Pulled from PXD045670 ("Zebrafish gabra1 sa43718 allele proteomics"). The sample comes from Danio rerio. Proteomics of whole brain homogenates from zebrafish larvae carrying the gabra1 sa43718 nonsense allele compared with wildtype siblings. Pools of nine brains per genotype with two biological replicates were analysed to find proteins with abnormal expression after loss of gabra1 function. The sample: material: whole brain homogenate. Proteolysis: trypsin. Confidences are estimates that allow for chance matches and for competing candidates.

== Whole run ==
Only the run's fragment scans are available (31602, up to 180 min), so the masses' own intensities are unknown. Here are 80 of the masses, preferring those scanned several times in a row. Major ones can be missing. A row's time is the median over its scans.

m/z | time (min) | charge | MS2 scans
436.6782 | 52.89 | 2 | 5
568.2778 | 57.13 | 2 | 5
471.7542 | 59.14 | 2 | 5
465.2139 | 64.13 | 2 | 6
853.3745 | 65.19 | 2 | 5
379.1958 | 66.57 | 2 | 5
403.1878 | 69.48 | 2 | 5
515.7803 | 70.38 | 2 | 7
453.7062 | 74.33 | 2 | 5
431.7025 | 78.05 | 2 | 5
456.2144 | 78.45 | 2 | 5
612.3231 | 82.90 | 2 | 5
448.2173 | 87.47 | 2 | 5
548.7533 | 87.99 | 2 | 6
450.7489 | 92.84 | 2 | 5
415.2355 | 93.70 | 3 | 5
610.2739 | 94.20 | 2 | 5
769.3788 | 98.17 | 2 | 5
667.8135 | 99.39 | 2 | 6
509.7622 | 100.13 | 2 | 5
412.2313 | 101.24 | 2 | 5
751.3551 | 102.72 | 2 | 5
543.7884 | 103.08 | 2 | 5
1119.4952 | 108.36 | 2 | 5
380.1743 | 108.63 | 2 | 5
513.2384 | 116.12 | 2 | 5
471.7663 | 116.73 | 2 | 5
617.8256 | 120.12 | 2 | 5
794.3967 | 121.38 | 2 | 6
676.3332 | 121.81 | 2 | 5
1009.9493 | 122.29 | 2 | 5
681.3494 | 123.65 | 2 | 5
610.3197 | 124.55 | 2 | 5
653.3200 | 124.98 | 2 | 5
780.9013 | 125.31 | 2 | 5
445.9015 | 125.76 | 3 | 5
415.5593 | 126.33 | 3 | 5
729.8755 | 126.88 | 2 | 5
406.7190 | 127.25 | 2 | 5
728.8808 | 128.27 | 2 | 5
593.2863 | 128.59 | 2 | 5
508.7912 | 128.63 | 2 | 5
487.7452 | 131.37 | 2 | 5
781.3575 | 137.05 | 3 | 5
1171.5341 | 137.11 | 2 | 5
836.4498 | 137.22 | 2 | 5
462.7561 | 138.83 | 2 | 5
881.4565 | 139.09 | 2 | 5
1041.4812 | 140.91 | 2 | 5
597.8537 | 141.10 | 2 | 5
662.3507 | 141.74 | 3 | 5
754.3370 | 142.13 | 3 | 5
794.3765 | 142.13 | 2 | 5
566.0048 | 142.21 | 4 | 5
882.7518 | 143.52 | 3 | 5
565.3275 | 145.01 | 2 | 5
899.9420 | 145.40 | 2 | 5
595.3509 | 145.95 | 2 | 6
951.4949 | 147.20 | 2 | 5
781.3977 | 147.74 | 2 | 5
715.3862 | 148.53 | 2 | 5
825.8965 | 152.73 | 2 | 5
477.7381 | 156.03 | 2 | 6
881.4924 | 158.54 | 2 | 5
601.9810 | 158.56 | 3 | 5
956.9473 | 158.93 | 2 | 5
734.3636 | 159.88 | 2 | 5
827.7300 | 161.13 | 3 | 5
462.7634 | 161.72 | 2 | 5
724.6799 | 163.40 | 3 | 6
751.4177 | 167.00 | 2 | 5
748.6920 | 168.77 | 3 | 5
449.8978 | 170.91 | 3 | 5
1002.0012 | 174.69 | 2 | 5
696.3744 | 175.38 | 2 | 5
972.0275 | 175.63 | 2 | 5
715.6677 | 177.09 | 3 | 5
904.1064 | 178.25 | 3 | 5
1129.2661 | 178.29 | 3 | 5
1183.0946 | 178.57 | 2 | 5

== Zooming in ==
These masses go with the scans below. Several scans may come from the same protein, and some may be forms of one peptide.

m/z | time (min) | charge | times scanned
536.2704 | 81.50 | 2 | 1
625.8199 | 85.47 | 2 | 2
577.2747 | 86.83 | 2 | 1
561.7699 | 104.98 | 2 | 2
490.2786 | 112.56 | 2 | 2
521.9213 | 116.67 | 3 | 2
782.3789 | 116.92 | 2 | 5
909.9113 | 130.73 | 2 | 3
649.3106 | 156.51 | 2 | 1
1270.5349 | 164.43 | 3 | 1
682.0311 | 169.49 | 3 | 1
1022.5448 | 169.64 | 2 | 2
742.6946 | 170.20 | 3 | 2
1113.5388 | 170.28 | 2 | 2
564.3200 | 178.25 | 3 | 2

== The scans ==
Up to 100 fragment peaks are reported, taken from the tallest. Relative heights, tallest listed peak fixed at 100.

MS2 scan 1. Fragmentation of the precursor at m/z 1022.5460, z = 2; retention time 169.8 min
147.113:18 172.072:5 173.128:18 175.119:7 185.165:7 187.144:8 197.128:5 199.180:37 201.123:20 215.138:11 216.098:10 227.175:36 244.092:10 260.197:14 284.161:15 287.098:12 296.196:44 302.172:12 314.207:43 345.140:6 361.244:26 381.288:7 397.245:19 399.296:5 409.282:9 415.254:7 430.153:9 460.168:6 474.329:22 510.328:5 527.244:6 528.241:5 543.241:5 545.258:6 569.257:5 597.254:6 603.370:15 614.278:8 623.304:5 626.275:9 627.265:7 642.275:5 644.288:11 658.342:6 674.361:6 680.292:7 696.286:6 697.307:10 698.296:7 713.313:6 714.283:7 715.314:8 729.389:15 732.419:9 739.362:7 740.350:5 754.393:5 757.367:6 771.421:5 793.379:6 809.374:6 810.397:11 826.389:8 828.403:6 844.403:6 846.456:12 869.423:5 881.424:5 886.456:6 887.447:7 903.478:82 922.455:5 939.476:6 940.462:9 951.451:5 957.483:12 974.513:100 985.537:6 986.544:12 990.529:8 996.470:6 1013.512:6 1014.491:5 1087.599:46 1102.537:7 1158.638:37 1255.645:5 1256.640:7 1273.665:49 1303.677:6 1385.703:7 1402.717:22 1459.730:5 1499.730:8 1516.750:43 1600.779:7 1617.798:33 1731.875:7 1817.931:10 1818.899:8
First choice: LLSLTNEDALAGNEELTIK, almost certain, 99%
From: Endoplasmin (hsp90b1, Q7T3L3)
Explained peaks: 147.113 y1, 260.197 y2, 361.244 y3, 474.329 y4, 603.370 y5, 732.419 y6, 846.456 y7, 903.478 y8, 974.513 y9, 1087.599 y10, 1158.638 y11, 1273.665 y12, 1402.717 y13, 1516.750 y14, 1617.798 y15, 227.175 b2, 314.207 b3, 771.421 b7, 886.456 b8, 957.483 b9, 1255.645 y12-H2O, 1256.640 y12-NH3, 1499.730 y14-NH3, 1600.779 y15-NH3, 296.196 b3-H2O, 409.282 b4-H2O, 510.328 b5-H2O, 754.393 b7-NH3, 869.423 b8-NH3, 939.476 b9-H2O, 940.462 b9-NH3, 199.180 a2, 172.072 int. GN, 173.128 int. LS-CO, 187.144 int. LT-CO, 197.128 int. LT-H2O, 201.123 int. LS, 215.138 int. LT, 216.098 int. TN, 244.092 int. NE, 284.161 int. SLT-H2O, 302.172 int. SLT, 345.140 int. TNE, 415.254 int. LSLT, 430.153 int. NEDA, 460.168 int. TNED

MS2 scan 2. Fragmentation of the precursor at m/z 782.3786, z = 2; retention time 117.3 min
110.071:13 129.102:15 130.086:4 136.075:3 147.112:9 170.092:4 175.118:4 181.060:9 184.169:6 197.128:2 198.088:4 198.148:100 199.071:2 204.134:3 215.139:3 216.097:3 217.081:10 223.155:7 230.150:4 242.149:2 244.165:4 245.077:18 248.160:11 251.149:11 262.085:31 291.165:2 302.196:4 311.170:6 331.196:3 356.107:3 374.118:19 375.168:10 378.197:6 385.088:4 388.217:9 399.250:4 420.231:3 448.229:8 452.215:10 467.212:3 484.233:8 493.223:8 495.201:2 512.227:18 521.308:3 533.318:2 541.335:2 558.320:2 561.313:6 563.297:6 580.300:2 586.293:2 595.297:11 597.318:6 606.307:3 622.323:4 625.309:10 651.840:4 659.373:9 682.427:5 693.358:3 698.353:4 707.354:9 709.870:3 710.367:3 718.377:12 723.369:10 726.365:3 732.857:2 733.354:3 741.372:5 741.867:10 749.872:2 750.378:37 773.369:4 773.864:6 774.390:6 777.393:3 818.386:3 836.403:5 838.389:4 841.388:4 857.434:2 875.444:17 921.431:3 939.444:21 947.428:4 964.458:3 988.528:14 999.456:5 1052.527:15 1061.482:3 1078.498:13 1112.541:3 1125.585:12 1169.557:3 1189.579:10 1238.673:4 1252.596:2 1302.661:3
First choice: NM[Oxidation]LHITDTGIGM[Oxidation]TK, almost certain, 99%
From: Endoplasmin (hsp90b1, Q7T3L3)
Explained peaks: 147.112 y1, 248.160 y2, 452.215 y4, 622.323 y6, 723.369 y7, 838.389 y8, 939.444 y9, 1052.527 y10, 1189.579 y11, 595.297 y11(2+), 1302.661 y12, 651.840 y12(2+), 262.085 b2, 375.168 b3, 512.227 b4, 625.309 b5, 726.365 b6, 841.388 b7, 999.456 b9, 1112.541 b10, 1169.557 b11, 129.102 y1-H2O, 130.086 y1-NH3, 230.150 y2-H2O, 331.196 y3-CH4SO, 388.217 y4-CH4SO, 558.320 y6-CH4SO, 659.373 y7-CH4SO, 875.444 y9-CH4SO, 921.431 y9-H2O, 988.528 y10-CH4SO, 1125.585 y11-CH4SO, 563.297 y11-CH4SO(2+), 586.293 y11-H2O(2+), 1238.673 y12-CH4SO, 198.088 b2-CH4SO, 311.170 b3-CH4SO, 448.229 b4-CH4SO, 495.201 b4-NH3, 561.313 b5-CH4SO, 1252.596 b12-CH4SO, 484.233 a4, 597.318 a5, 750.378 p-CH4SO(2+), 773.369 p-H2O(2+), 773.864 p-NH3(2+), 110.071 Imm-H
Further peaks fit a co-eluting peptide: DEEINQETIDSSGK, 2+, precursor 782.85. Ions: 204.134 y2, 245.077 b2, 291.165 y3, 374.118 b3, 378.197 y4, 493.223 y5, 606.307 y6, 707.354 y7, 836.403 y8, 964.458 y9, 1078.498 y10

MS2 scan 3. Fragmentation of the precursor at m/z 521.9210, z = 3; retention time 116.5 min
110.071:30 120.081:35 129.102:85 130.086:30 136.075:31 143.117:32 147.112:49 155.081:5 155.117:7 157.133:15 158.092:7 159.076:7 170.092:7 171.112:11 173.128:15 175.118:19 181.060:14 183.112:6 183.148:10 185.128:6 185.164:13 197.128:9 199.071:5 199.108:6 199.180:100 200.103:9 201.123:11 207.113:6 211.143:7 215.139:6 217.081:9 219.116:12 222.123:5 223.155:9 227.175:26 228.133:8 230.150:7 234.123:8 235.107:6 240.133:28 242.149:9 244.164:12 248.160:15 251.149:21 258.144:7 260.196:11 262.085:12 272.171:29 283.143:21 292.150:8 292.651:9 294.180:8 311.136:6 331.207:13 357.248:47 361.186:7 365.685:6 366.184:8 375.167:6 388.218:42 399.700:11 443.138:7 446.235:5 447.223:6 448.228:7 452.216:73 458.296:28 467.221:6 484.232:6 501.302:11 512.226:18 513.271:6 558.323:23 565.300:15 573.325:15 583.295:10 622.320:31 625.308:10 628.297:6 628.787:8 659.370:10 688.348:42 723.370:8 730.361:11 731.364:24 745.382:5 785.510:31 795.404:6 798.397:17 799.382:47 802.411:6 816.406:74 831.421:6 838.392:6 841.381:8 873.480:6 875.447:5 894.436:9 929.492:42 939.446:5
The same neutral mass as scan 2, at another charge. Shared peaks include that scan's b7, y1, y2, y4, y6, y7, y8 and y9.
First choice: NM[Oxidation]LHITDTGIGM[Oxidation]TK, almost certain, 99%
From: Endoplasmin (hsp90b1, Q7T3L3)
Explained peaks: 147.112 y1, 248.160 y2, 452.216 y4, 565.300 y5, 622.320 y6, 723.370 y7, 838.392 y8, 939.446 y9, 262.085 b2, 375.167 b3, 512.226 b4, 625.308 b5, 841.381 b7, 129.102 y1-H2O, 130.086 y1-NH3, 230.150 y2-H2O, 388.218 y4-CH4SO, 501.302 y5-CH4SO, 558.323 y6-CH4SO, 659.370 y7-CH4SO, 875.447 y9-CH4SO, 448.228 b4-CH4SO, 484.232 a4, 110.071 Imm-H
Further peaks fit a co-eluting peptide: ILQDDTPIK, 2+, precursor 521.79. Ions: 227.175 b2, 260.196 y2, 357.248 y3, 458.296 y4, 573.325 y5, 688.348 y6, 816.406 y7, 929.492 y8

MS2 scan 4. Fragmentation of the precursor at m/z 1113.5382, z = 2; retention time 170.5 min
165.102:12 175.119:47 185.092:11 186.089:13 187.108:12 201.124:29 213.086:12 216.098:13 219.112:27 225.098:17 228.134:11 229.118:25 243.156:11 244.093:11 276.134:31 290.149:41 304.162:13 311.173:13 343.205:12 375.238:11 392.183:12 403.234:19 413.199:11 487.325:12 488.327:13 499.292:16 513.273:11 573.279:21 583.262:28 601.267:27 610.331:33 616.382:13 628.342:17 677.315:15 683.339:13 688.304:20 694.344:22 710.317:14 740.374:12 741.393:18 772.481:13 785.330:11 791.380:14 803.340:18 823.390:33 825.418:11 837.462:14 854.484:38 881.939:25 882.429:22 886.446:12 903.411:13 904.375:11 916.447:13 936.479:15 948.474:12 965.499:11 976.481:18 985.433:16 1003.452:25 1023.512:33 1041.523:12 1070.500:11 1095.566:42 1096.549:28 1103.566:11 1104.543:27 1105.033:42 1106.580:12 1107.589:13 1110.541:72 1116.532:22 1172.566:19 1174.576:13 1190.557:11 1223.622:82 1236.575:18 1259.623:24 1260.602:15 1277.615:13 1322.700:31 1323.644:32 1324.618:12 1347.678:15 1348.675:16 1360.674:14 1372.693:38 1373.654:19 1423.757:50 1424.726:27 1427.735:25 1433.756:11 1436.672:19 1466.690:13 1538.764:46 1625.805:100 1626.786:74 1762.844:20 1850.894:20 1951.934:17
First choice: FQTSHSDTVLSSLEQYVER, almost certain, 99%
From: Endoplasmin (hsp90b1, Q7T3L3)
Explained peaks: 175.119 y1, 304.162 y2, 403.234 y3, 694.344 y5, 823.390 y6, 936.479 y7, 1023.512 y8, 1110.541 y9, 1223.622 y10, 1322.700 y11, 1423.757 y12, 1538.764 y13, 1625.805 y14, 1762.844 y15, 881.939 y15(2+), 276.134 b2, 601.267 b5, 688.304 b6, 803.340 b7, 904.375 b8, 1003.452 b9, 1116.532 b10, 677.315 y5-NH3, 916.447 y16-H2O(2+), 583.262 b5-H2O, 785.330 b7-H2O, 985.433 b9-H2O, 903.411 b16-H2O(2+), 573.279 a5, 1104.543 p-H2O(2+), 1105.033 p-NH3(2+), 201.124 int. TV, 225.098 int. SH, 229.118 int. VE, 392.183 int. YVE

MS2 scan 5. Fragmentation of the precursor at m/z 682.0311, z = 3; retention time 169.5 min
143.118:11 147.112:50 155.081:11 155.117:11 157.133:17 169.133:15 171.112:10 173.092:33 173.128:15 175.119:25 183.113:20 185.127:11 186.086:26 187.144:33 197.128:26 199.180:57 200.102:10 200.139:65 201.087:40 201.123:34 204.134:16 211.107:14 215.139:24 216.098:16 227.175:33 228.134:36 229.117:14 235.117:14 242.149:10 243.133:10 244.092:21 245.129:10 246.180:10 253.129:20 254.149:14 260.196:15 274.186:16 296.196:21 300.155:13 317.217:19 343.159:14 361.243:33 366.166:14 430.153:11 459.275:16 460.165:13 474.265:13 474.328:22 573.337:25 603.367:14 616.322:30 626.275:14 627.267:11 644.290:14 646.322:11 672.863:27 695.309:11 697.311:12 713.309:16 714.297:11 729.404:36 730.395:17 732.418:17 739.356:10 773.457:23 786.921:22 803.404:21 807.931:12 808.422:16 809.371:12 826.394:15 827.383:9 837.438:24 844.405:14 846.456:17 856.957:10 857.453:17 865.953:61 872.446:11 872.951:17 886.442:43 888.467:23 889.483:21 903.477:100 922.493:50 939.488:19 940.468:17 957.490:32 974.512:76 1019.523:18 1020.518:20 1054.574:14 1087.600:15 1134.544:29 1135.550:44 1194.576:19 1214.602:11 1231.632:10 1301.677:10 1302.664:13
The same neutral mass as scan 1, at another charge and at about the same time. Recurring here: that scan's y3, y4, y5, y6, y7, y8, y9 and y10.
First choice: LLSLTNEDALAGNEELTIK, almost certain, 99%
From: Endoplasmin (hsp90b1, Q7T3L3)
Explained peaks: 147.112 y1, 260.196 y2, 361.243 y3, 474.328 y4, 603.367 y5, 732.418 y6, 846.456 y7, 903.477 y8, 974.512 y9, 1087.600 y10, 227.175 b2, 886.442 b8, 957.490 b9, 296.196 b3-H2O, 940.468 b9-NH3, 199.180 a2, 242.149 int. LAG, 300.155 int. DAL, 430.153 int. NEDA, 460.165 int. TNED

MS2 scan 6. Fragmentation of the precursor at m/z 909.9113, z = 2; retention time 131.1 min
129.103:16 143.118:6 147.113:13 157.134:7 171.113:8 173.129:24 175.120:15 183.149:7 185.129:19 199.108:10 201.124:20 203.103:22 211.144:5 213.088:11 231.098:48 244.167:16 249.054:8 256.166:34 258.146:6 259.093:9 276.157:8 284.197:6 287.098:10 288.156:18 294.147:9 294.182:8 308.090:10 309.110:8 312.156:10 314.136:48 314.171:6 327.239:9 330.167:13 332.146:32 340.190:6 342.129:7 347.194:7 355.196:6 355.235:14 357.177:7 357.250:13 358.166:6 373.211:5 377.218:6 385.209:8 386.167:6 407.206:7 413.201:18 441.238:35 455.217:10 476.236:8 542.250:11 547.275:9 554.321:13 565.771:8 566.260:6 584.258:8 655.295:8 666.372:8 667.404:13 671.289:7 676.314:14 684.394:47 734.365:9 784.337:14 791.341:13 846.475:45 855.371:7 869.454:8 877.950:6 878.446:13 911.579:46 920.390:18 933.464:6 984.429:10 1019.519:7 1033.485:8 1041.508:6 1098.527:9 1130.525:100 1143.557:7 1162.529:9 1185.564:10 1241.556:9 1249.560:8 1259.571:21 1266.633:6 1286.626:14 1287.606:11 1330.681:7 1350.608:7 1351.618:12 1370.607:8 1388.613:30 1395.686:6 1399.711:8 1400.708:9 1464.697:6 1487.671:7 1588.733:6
First choice: TETVEEPIEDEAEAEK, almost certain, 99%
From: Endoplasmin (hsp90b1, Q7T3L3)
Explained peaks: 147.113 y1, 276.157 y2, 347.194 y3, 476.236 y4, 547.275 y5, 676.314 y6, 791.341 y7, 920.390 y8, 1033.485 y9, 1130.525 y10, 565.771 y10(2+), 1259.571 y11, 1388.613 y12, 1487.671 y13, 1588.733 y14, 231.098 b2, 332.146 b3, 129.103 y1-H2O, 258.146 y2-H2O, 330.167 y3-NH3, 1241.556 y11-H2O, 1370.607 y12-H2O, 213.088 b2-H2O, 314.136 b3-H2O, 413.201 b4-H2O, 542.250 b5-H2O, 671.289 b6-H2O, 203.103 a2, 340.190 int. EPI, 455.217 int. VEEP, 584.258 int. PIEDE, 655.295 int. PIEDEA

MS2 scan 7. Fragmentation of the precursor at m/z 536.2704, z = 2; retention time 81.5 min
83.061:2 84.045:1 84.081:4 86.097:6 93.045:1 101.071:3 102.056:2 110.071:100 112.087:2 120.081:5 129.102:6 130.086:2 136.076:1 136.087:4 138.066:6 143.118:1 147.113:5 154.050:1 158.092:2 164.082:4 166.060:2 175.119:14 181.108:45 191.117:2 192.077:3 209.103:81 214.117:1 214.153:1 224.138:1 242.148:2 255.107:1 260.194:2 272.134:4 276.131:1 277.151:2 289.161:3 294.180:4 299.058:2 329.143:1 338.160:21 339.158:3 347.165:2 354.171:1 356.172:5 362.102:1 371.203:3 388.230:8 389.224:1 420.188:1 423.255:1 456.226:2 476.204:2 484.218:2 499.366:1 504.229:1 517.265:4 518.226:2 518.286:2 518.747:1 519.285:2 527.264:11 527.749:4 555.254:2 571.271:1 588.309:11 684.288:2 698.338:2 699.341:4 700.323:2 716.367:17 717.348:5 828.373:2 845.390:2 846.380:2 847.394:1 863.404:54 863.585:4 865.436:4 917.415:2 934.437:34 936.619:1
First choice: HAFQAEVNR, almost certain, 99%
From: Endoplasmin (hsp90b1, Q7T3L3)
Explained peaks: 175.119 y1, 289.161 y2, 388.230 y3, 588.309 y5, 716.367 y6, 209.103 b2, 356.172 b3, 158.092 y1-NH3, 272.134 y2-NH3, 371.203 y3-NH3, 699.341 y6-NH3, 338.160 b3-H2O, 181.108 a2, 527.264 p-H2O(2+), 214.117 int. VN, 329.143 int. QAE, 84.045 Imm-E-H2O, 101.071 Imm-Q, 102.056 Imm-E, 110.071 Imm-H, 112.087 Imm-R-NH3, 120.081 Imm-F

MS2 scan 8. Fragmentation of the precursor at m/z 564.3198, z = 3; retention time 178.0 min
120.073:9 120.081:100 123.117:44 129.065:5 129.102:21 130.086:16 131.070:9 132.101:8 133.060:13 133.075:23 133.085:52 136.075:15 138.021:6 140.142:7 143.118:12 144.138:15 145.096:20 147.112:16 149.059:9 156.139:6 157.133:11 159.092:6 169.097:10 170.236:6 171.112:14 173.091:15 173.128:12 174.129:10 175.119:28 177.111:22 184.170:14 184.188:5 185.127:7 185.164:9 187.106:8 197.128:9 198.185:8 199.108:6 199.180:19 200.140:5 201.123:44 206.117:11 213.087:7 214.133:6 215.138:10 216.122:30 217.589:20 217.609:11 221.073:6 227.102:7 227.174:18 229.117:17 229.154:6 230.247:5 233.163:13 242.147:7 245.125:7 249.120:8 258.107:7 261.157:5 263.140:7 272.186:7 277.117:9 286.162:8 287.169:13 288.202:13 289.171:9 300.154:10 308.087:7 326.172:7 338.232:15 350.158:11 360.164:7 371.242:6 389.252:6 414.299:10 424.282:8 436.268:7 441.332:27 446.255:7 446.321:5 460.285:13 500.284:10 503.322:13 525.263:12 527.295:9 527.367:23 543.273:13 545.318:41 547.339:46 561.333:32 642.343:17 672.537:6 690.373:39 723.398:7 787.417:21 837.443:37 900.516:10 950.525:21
First choice: TAADLAVVLFETATLR, almost certain, 99%
From: Endoplasmin (hsp90b1, Q7T3L3)
Explained peaks: 175.119 y1, 288.202 y2, 389.252 y3, 460.285 y4, 561.333 y5, 690.373 y6, 837.443 y7, 950.525 y8, 173.091 b2, 543.273 b6, 642.343 b7, 371.242 y3-H2O, 525.263 b6-H2O, 723.398 b8-H2O, 145.096 a2, 258.107 int. AAD, 300.154 int. ADL, 120.081 Imm-F

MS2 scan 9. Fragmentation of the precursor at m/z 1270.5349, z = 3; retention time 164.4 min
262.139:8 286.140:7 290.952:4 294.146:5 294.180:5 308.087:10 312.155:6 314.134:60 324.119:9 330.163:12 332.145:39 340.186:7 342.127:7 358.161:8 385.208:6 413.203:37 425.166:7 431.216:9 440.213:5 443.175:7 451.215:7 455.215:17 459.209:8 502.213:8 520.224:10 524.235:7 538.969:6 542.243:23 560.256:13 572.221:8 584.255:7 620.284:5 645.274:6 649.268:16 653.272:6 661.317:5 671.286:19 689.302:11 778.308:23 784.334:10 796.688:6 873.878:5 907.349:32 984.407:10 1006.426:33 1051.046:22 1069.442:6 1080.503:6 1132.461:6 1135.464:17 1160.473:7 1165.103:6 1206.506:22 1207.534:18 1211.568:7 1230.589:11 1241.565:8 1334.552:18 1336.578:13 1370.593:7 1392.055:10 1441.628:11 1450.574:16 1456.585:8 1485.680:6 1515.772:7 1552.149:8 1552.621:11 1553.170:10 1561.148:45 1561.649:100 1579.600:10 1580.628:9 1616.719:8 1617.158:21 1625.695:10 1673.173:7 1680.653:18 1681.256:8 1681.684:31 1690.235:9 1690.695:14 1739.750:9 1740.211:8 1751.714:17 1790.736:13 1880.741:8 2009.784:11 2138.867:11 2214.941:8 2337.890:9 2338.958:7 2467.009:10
Relative to scan 6, the neutral mass is about 1990.77 Da heavier. Recurring here: scan 6's b3. Moved by the same mass, divided by the ion's charge: scan 6's y4 to 2467.009 (y21 here), y10(2+) to 1561.148 (y27(2+) here).
First choice: TETVEEPIEDEAEAEKEEATEDEAEVEEEEEDK, almost certain, 99%
From: Endoplasmin (hsp90b1, Q7T3L3)
Explained peaks: 262.139 y2, 520.224 y4, 649.268 y5, 778.308 y6, 907.349 y7, 1006.426 y8, 1135.464 y9, 1206.506 y10, 1450.574 y12, 1579.600 y13, 1680.653 y14, 1751.714 y15, 1880.741 y16, 2009.784 y17, 1069.442 y18(2+), 2467.009 y21, 1561.148 y27(2+), 1625.695 y28(2+), 1739.750 y30(2+), 332.145 b3, 431.216 b4, 560.256 b5, 689.302 b6, 502.213 y4-H2O, 1160.473 y20-H2O(2+), 1552.149 y27-H2O(2+), 1552.621 y27-NH3(2+), 1617.158 y28-NH3(2+), 1681.684 y29-NH3(2+), 314.134 b3-H2O, 413.203 b4-H2O, 542.243 b5-H2O, 671.286 b6-H2O, 312.155 int. ETV-H2O, 330.163 int. ETV, 340.186 int. EPI, 358.161 int. VEE, 455.215 int. VEEP, 459.209 int. ETVE, 584.255 int. PIEDE, 1561.649 y27(2+) iso1

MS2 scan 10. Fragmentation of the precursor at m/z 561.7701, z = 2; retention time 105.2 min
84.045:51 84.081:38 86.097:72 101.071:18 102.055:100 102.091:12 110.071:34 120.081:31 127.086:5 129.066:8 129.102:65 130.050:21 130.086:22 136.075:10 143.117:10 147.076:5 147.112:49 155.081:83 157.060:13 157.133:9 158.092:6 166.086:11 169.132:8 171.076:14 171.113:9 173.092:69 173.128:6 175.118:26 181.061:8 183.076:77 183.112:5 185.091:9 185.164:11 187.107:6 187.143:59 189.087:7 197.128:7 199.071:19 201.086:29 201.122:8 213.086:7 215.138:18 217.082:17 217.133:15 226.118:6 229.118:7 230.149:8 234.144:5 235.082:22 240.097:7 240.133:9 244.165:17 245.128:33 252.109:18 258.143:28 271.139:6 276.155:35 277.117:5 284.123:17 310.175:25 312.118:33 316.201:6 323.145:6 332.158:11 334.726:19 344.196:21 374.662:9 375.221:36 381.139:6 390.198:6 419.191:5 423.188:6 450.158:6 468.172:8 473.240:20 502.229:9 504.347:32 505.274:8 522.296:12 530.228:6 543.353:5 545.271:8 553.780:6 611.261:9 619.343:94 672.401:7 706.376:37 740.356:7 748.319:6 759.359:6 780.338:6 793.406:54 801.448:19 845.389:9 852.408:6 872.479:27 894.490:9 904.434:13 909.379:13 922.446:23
First choice: EAESSPFVEK, almost certain, 99%
From: Endoplasmin (hsp90b1, Q7T3L3)
Explained peaks: 147.112 y1, 276.155 y2, 375.221 y3, 619.343 y5, 310.175 y5(2+), 706.376 y6, 793.406 y7, 922.446 y8, 201.086 b2, 748.319 b7, 129.102 y1-H2O, 130.086 y1-NH3, 258.143 y2-H2O, 904.434 y8-H2O, 183.076 b2-H2O, 312.118 b3-H2O, 102.055 a1, 173.092 a2, 332.158 int. SPF, 344.196 int. PFV, 419.191 int. SSPF, 473.240 int. PFVE, 84.045 Imm-E-H2O, 84.081 Imm-K-NH3, 120.081 Imm-F
Further peaks fit a co-eluting peptide: NHAEELAALR, 2+, precursor 562.30. Ions: 175.118 y1, 252.109 b2, 323.145 b3, 672.401 y6, 801.448 y7, 872.479 y8

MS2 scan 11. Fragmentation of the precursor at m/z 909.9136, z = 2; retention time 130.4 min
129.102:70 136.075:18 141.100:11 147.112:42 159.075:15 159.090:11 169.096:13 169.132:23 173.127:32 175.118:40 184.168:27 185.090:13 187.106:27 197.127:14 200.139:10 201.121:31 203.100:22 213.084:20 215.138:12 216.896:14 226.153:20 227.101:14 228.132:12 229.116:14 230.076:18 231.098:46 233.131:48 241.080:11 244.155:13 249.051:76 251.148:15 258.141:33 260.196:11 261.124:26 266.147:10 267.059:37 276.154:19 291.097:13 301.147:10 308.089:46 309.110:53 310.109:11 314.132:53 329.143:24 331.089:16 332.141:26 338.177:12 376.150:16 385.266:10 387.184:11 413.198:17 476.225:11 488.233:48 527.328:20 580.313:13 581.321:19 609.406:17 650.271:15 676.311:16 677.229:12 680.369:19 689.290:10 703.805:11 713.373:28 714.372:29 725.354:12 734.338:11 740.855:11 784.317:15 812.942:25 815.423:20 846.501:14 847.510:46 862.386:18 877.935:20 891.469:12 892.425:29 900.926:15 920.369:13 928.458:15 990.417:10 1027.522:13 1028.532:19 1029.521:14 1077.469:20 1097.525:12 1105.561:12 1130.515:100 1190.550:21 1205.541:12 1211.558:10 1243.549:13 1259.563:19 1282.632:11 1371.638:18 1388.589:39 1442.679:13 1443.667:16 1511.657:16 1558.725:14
Same precursor as scan 6. Shared peaks include that scan's y1, y2, y4, y6, y8, y10, y11 and y12.
First choice: TETVEEPIEDEAEAEK, almost certain, 98%
From: Endoplasmin (hsp90b1, Q7T3L3)
Explained peaks: 147.112 y1, 276.154 y2, 476.225 y4, 676.311 y6, 920.369 y8, 1130.515 y10, 1259.563 y11, 1388.589 y12, 231.098 b2, 332.141 b3, 689.290 b6, 129.102 y1-H2O, 258.141 y2-H2O, 213.084 b2-H2O, 314.132 b3-H2O, 413.198 b4-H2O, 203.100 a2

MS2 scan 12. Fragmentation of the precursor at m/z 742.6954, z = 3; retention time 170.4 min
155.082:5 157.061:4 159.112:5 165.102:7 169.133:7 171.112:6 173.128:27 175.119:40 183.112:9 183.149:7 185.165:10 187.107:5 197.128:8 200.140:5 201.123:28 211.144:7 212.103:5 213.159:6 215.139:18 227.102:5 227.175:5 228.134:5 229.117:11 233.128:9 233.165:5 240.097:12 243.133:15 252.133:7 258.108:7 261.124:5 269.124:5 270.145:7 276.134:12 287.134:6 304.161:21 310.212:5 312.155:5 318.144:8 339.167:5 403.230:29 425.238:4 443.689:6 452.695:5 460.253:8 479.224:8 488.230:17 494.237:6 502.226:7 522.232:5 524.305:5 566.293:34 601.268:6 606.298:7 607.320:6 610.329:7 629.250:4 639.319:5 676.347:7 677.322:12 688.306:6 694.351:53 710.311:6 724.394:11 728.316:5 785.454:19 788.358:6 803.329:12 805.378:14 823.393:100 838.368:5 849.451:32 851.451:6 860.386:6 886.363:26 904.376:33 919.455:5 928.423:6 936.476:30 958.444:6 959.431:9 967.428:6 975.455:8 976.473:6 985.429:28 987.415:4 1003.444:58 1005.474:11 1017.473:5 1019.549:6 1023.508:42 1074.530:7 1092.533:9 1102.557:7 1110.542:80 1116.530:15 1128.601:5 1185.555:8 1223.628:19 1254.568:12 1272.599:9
The same neutral mass as scan 4, at another charge and at about the same time. Recurring here: that scan's y2, y3, y5, y6, y7, y8, y9 and y10.
First choice: FQTSHSDTVLSSLEQYVER, almost certain, 99%
From: Endoplasmin (hsp90b1, Q7T3L3)
Explained peaks: 175.119 y1, 304.161 y2, 403.230 y3, 566.293 y4, 694.351 y5, 823.393 y6, 936.476 y7, 1023.508 y8, 1110.542 y9, 1223.628 y10, 276.134 b2, 601.268 b5, 688.306 b6, 803.329 b7, 904.376 b8, 452.695 b8(2+), 1003.444 b9, 502.226 b9(2+), 1116.530 b10, 287.134 y2-NH3, 677.322 y5-NH3, 339.167 y5-NH3(2+), 805.378 y6-H2O, 919.455 y7-NH3, 1092.533 y9-H2O, 886.363 b8-H2O, 443.689 b8-H2O(2+), 985.429 b9-H2O, 1185.555 b11-H2O, 1017.473 b18-H2O(2+), 975.455 a9, 173.128 int. TV-CO, 183.112 int. TV-H2O, 185.165 int. VL-CO, 201.123 int. TV, 213.159 int. VL, 215.139 int. LE-CO, 229.117 int. VE, 240.097 int. EQ-H2O, 243.133 int. LE, 258.108 int. EQ

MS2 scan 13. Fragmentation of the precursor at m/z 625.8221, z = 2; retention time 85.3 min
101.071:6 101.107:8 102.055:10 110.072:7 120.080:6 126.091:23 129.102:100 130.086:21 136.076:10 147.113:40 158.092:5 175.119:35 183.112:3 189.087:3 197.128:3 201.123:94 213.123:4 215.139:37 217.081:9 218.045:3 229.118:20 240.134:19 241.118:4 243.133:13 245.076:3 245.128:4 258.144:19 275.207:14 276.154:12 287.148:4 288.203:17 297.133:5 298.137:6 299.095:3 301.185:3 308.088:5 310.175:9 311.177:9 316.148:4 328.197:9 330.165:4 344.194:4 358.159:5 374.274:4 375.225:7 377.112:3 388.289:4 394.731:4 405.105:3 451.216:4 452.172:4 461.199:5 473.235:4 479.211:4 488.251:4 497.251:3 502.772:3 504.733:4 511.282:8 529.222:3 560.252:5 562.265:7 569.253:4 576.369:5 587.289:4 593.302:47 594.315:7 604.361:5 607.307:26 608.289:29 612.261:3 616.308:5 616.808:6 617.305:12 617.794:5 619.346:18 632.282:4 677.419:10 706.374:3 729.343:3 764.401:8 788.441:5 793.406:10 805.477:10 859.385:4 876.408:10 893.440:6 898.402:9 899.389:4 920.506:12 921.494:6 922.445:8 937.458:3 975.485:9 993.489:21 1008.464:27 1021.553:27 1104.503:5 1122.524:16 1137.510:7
Relative to scan 10, this peptide measures about 128.10 Da heavier. Recurring here: scan 10's y1, y2, y3, y5, y5(2+), y6, y7 and y8. Moved by the same mass: scan 10's b7 to 876.408 (b8 here).
First choice: KEAESSPFVEK, highly likely, 90%
From: Endoplasmin (hsp90b1, Q7T3L3)
Explained peaks: 147.113 y1, 276.154 y2, 375.225 y3, 619.346 y5, 310.175 y5(2+), 706.374 y6, 793.406 y7, 922.445 y8, 993.489 y9, 497.251 y9(2+), 1122.524 y10, 258.144 b2, 632.282 b6, 729.343 b7, 876.408 b8, 975.485 b9, 488.251 b9(2+), 1104.503 b10, 129.102 y1-H2O, 130.086 y1-NH3, 240.134 b2-H2O, 241.118 b2-NH3, 311.177 b3-H2O, 859.385 b8-NH3, 101.107 a1, 301.185 a3, 616.808 p-H2O(2+), 617.305 p-NH3(2+), 344.194 int. PFV, 473.235 int. PFVE, 102.055 Imm-E, 120.080 Imm-F
Further peaks fit a co-eluting peptide: DITDQTTTVKK, 2+, precursor 625.34. Ions: 229.118 b2, 275.207 y2, 330.165 b3, 374.274 y3, 576.369 y5, 677.419 y6, 805.477 y7, 920.506 y8, 1021.553 y9

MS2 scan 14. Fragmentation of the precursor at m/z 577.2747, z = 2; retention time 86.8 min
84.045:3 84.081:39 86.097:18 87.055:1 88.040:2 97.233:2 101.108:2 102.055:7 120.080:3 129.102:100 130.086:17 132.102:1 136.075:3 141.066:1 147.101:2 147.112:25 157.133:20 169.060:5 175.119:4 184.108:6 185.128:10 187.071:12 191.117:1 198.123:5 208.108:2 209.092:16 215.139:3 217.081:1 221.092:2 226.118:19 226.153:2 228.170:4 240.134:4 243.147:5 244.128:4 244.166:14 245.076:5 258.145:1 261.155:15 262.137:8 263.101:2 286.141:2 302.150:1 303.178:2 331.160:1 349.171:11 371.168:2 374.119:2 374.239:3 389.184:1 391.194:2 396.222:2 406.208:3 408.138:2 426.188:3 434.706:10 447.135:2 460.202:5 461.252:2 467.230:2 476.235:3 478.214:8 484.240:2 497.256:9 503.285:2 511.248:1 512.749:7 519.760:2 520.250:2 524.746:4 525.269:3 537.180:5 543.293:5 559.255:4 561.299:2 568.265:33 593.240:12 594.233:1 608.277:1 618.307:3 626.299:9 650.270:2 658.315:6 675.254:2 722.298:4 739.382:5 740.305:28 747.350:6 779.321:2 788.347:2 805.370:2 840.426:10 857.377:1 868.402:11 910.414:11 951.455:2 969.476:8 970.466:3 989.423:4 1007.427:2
First choice: EGVKFDESDK, almost certain, 99%
From: Endoplasmin (hsp90b1, Q7T3L3)
Explained peaks: 147.112 y1, 262.137 y2, 349.171 y3, 478.214 y4, 593.240 y5, 740.305 y6, 868.402 y7, 434.706 y7(2+), 484.240 y8(2+), 512.749 y9(2+), 187.071 b2, 286.141 b3, 561.299 b5, 805.370 b7, 1007.427 b9, 129.102 y1-H2O, 130.086 y1-NH3, 244.128 y2-H2O, 331.160 y3-H2O, 460.202 y4-H2O, 722.298 y6-H2O, 426.188 y7-NH3(2+), 169.060 b2-H2O, 396.222 b4-H2O, 543.293 b5-H2O, 658.315 b6-H2O, 788.347 b7-NH3, 989.423 b9-H2O, 102.055 a1, 258.145 a3, 568.265 p-H2O(2+), 391.194 int. KFD, 447.135 int. DESD, 84.045 Imm-E-H2O, 84.081 Imm-K-NH3, 88.040 Imm-D, 101.108 Imm-K, 120.080 Imm-F
Further peaks fit a co-eluting peptide: NKYEDEINK, 2+, precursor 576.78. Ions: 243.147 b2, 261.155 y2, 374.239 y3, 406.208 b3, 503.285 y4, 618.307 y5, 747.350 y6, 779.321 b6, 910.414 y7

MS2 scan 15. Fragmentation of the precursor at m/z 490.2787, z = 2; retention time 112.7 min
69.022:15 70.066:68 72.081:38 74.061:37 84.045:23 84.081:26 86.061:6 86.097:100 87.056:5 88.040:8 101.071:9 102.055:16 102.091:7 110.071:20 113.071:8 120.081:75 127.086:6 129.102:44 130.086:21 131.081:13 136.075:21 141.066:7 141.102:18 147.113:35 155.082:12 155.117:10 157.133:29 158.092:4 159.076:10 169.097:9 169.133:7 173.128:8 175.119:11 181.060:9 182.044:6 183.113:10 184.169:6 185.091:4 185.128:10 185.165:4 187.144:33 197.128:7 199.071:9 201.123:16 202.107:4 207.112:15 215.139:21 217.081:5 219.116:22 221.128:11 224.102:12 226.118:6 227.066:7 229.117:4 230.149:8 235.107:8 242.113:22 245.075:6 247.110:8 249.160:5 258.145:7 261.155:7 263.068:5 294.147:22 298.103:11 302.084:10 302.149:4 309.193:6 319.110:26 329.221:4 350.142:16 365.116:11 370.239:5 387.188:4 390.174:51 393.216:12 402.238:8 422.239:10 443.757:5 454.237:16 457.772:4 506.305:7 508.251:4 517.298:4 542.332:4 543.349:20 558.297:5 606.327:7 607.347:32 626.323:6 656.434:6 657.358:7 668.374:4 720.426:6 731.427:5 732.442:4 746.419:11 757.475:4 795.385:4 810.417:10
First choice: GTTITLVM[Oxidation]K, almost certain, 99%
From: Endoplasmin (hsp90b1, Q7T3L3)
Explained peaks: 147.113 y1, 294.147 y2, 393.216 y3, 506.305 y4, 607.347 y5, 720.426 y6, 159.076 b2, 129.102 y1-H2O, 130.086 y1-NH3, 230.149 y2-CH4SO, 543.349 y5-CH4SO, 656.434 y6-CH4SO, 402.238 y7-H2O(2+), 141.066 b2-H2O, 242.113 b3-H2O, 131.081 a2, 72.081 Imm-V, 74.061 Imm-T, 84.081 Imm-K-NH3, 86.097 Imm-L/I

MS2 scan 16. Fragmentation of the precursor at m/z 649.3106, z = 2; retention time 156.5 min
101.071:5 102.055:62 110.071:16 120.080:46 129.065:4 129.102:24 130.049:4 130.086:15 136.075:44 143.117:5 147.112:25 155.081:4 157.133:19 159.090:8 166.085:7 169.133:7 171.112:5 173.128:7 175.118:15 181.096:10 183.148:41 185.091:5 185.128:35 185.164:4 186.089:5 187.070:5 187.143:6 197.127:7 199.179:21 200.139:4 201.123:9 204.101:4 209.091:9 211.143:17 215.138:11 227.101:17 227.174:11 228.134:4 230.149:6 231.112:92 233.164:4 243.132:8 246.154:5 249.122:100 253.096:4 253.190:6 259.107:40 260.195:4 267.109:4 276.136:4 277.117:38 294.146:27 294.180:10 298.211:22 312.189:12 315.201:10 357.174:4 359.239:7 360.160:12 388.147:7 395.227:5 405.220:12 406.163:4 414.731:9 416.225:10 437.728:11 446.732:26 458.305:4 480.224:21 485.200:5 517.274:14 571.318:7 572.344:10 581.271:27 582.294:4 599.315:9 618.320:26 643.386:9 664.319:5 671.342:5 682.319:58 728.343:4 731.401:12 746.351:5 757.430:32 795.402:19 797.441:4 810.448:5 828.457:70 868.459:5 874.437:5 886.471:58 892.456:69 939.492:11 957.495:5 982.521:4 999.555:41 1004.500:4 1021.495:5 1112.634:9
First choice: EFEPLTTWM[Oxidation]K, almost certain, 99%
From: Endoplasmin (hsp90b1, Q7T3L3)
Explained peaks: 147.112 y1, 294.146 y2, 480.224 y3, 581.271 y4, 682.319 y5, 795.402 y6, 892.456 y7, 446.732 y7(2+), 1021.495 y8, 277.117 b2, 406.163 b3, 129.102 y1-H2O, 130.086 y1-NH3, 230.149 y2-CH4SO, 276.136 y2-H2O, 416.225 y3-CH4SO, 517.274 y4-CH4SO, 618.320 y5-CH4SO, 731.401 y6-CH4SO, 828.457 y7-CH4SO, 874.437 y7-H2O, 414.731 y7-CH4SO(2+), 437.728 y7-H2O(2+), 957.495 y8-CH4SO, 259.107 b2-H2O, 388.147 b3-H2O, 485.200 b4-H2O, 102.055 a1, 249.122 a2, 294.180 int. PLT-H2O, 312.189 int. PLT, 599.315 int. PLTTW, 746.351 int. PLTTWM[Oxidation], 120.080 Imm-F, 159.090 Imm-W

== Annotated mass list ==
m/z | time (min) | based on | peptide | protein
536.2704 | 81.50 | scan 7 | HAFQAEVNR | hsp90b1
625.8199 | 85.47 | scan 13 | KEAESSPFVEK | hsp90b1
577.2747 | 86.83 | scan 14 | EGVKFDESDK | hsp90b1
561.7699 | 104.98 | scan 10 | EAESSPFVEK | hsp90b1
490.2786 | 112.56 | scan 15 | GTTITLVM[Oxidation]K | hsp90b1
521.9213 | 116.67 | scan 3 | NM[Oxidation]LHITDTGIGM[Oxidation]TK | hsp90b1
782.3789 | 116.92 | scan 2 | NM[Oxidation]LHITDTGIGM[Oxidation]TK | hsp90b1
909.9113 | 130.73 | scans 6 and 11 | TETVEEPIEDEAEAEK | hsp90b1
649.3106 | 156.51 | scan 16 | EFEPLTTWM[Oxidation]K | hsp90b1
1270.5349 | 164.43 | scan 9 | TETVEEPIEDEAEAEKEEATEDEAEVEEEEEDK | hsp90b1
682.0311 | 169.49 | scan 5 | LLSLTNEDALAGNEELTIK | hsp90b1
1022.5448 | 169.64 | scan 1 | LLSLTNEDALAGNEELTIK | hsp90b1
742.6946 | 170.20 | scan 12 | FQTSHSDTVLSSLEQYVER | hsp90b1
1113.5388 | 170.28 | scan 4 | FQTSHSDTVLSSLEQYVER | hsp90b1
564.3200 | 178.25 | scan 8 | TAADLAVVLFETATLR | hsp90b1

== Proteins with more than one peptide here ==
- Scans 1, 2, 3, 4, 5, 6, 7, 8, 9, 10, 11, 12, 13, 14, 15 and 16: 12 peptides of Endoplasmin (hsp90b1, Q7T3L3). These scans cover residues 76-84, 117-135, 143-156, 244-252, 286-318, 512-530, 547-557, 594-603, 614-623 and 709-724 of its 793 residues.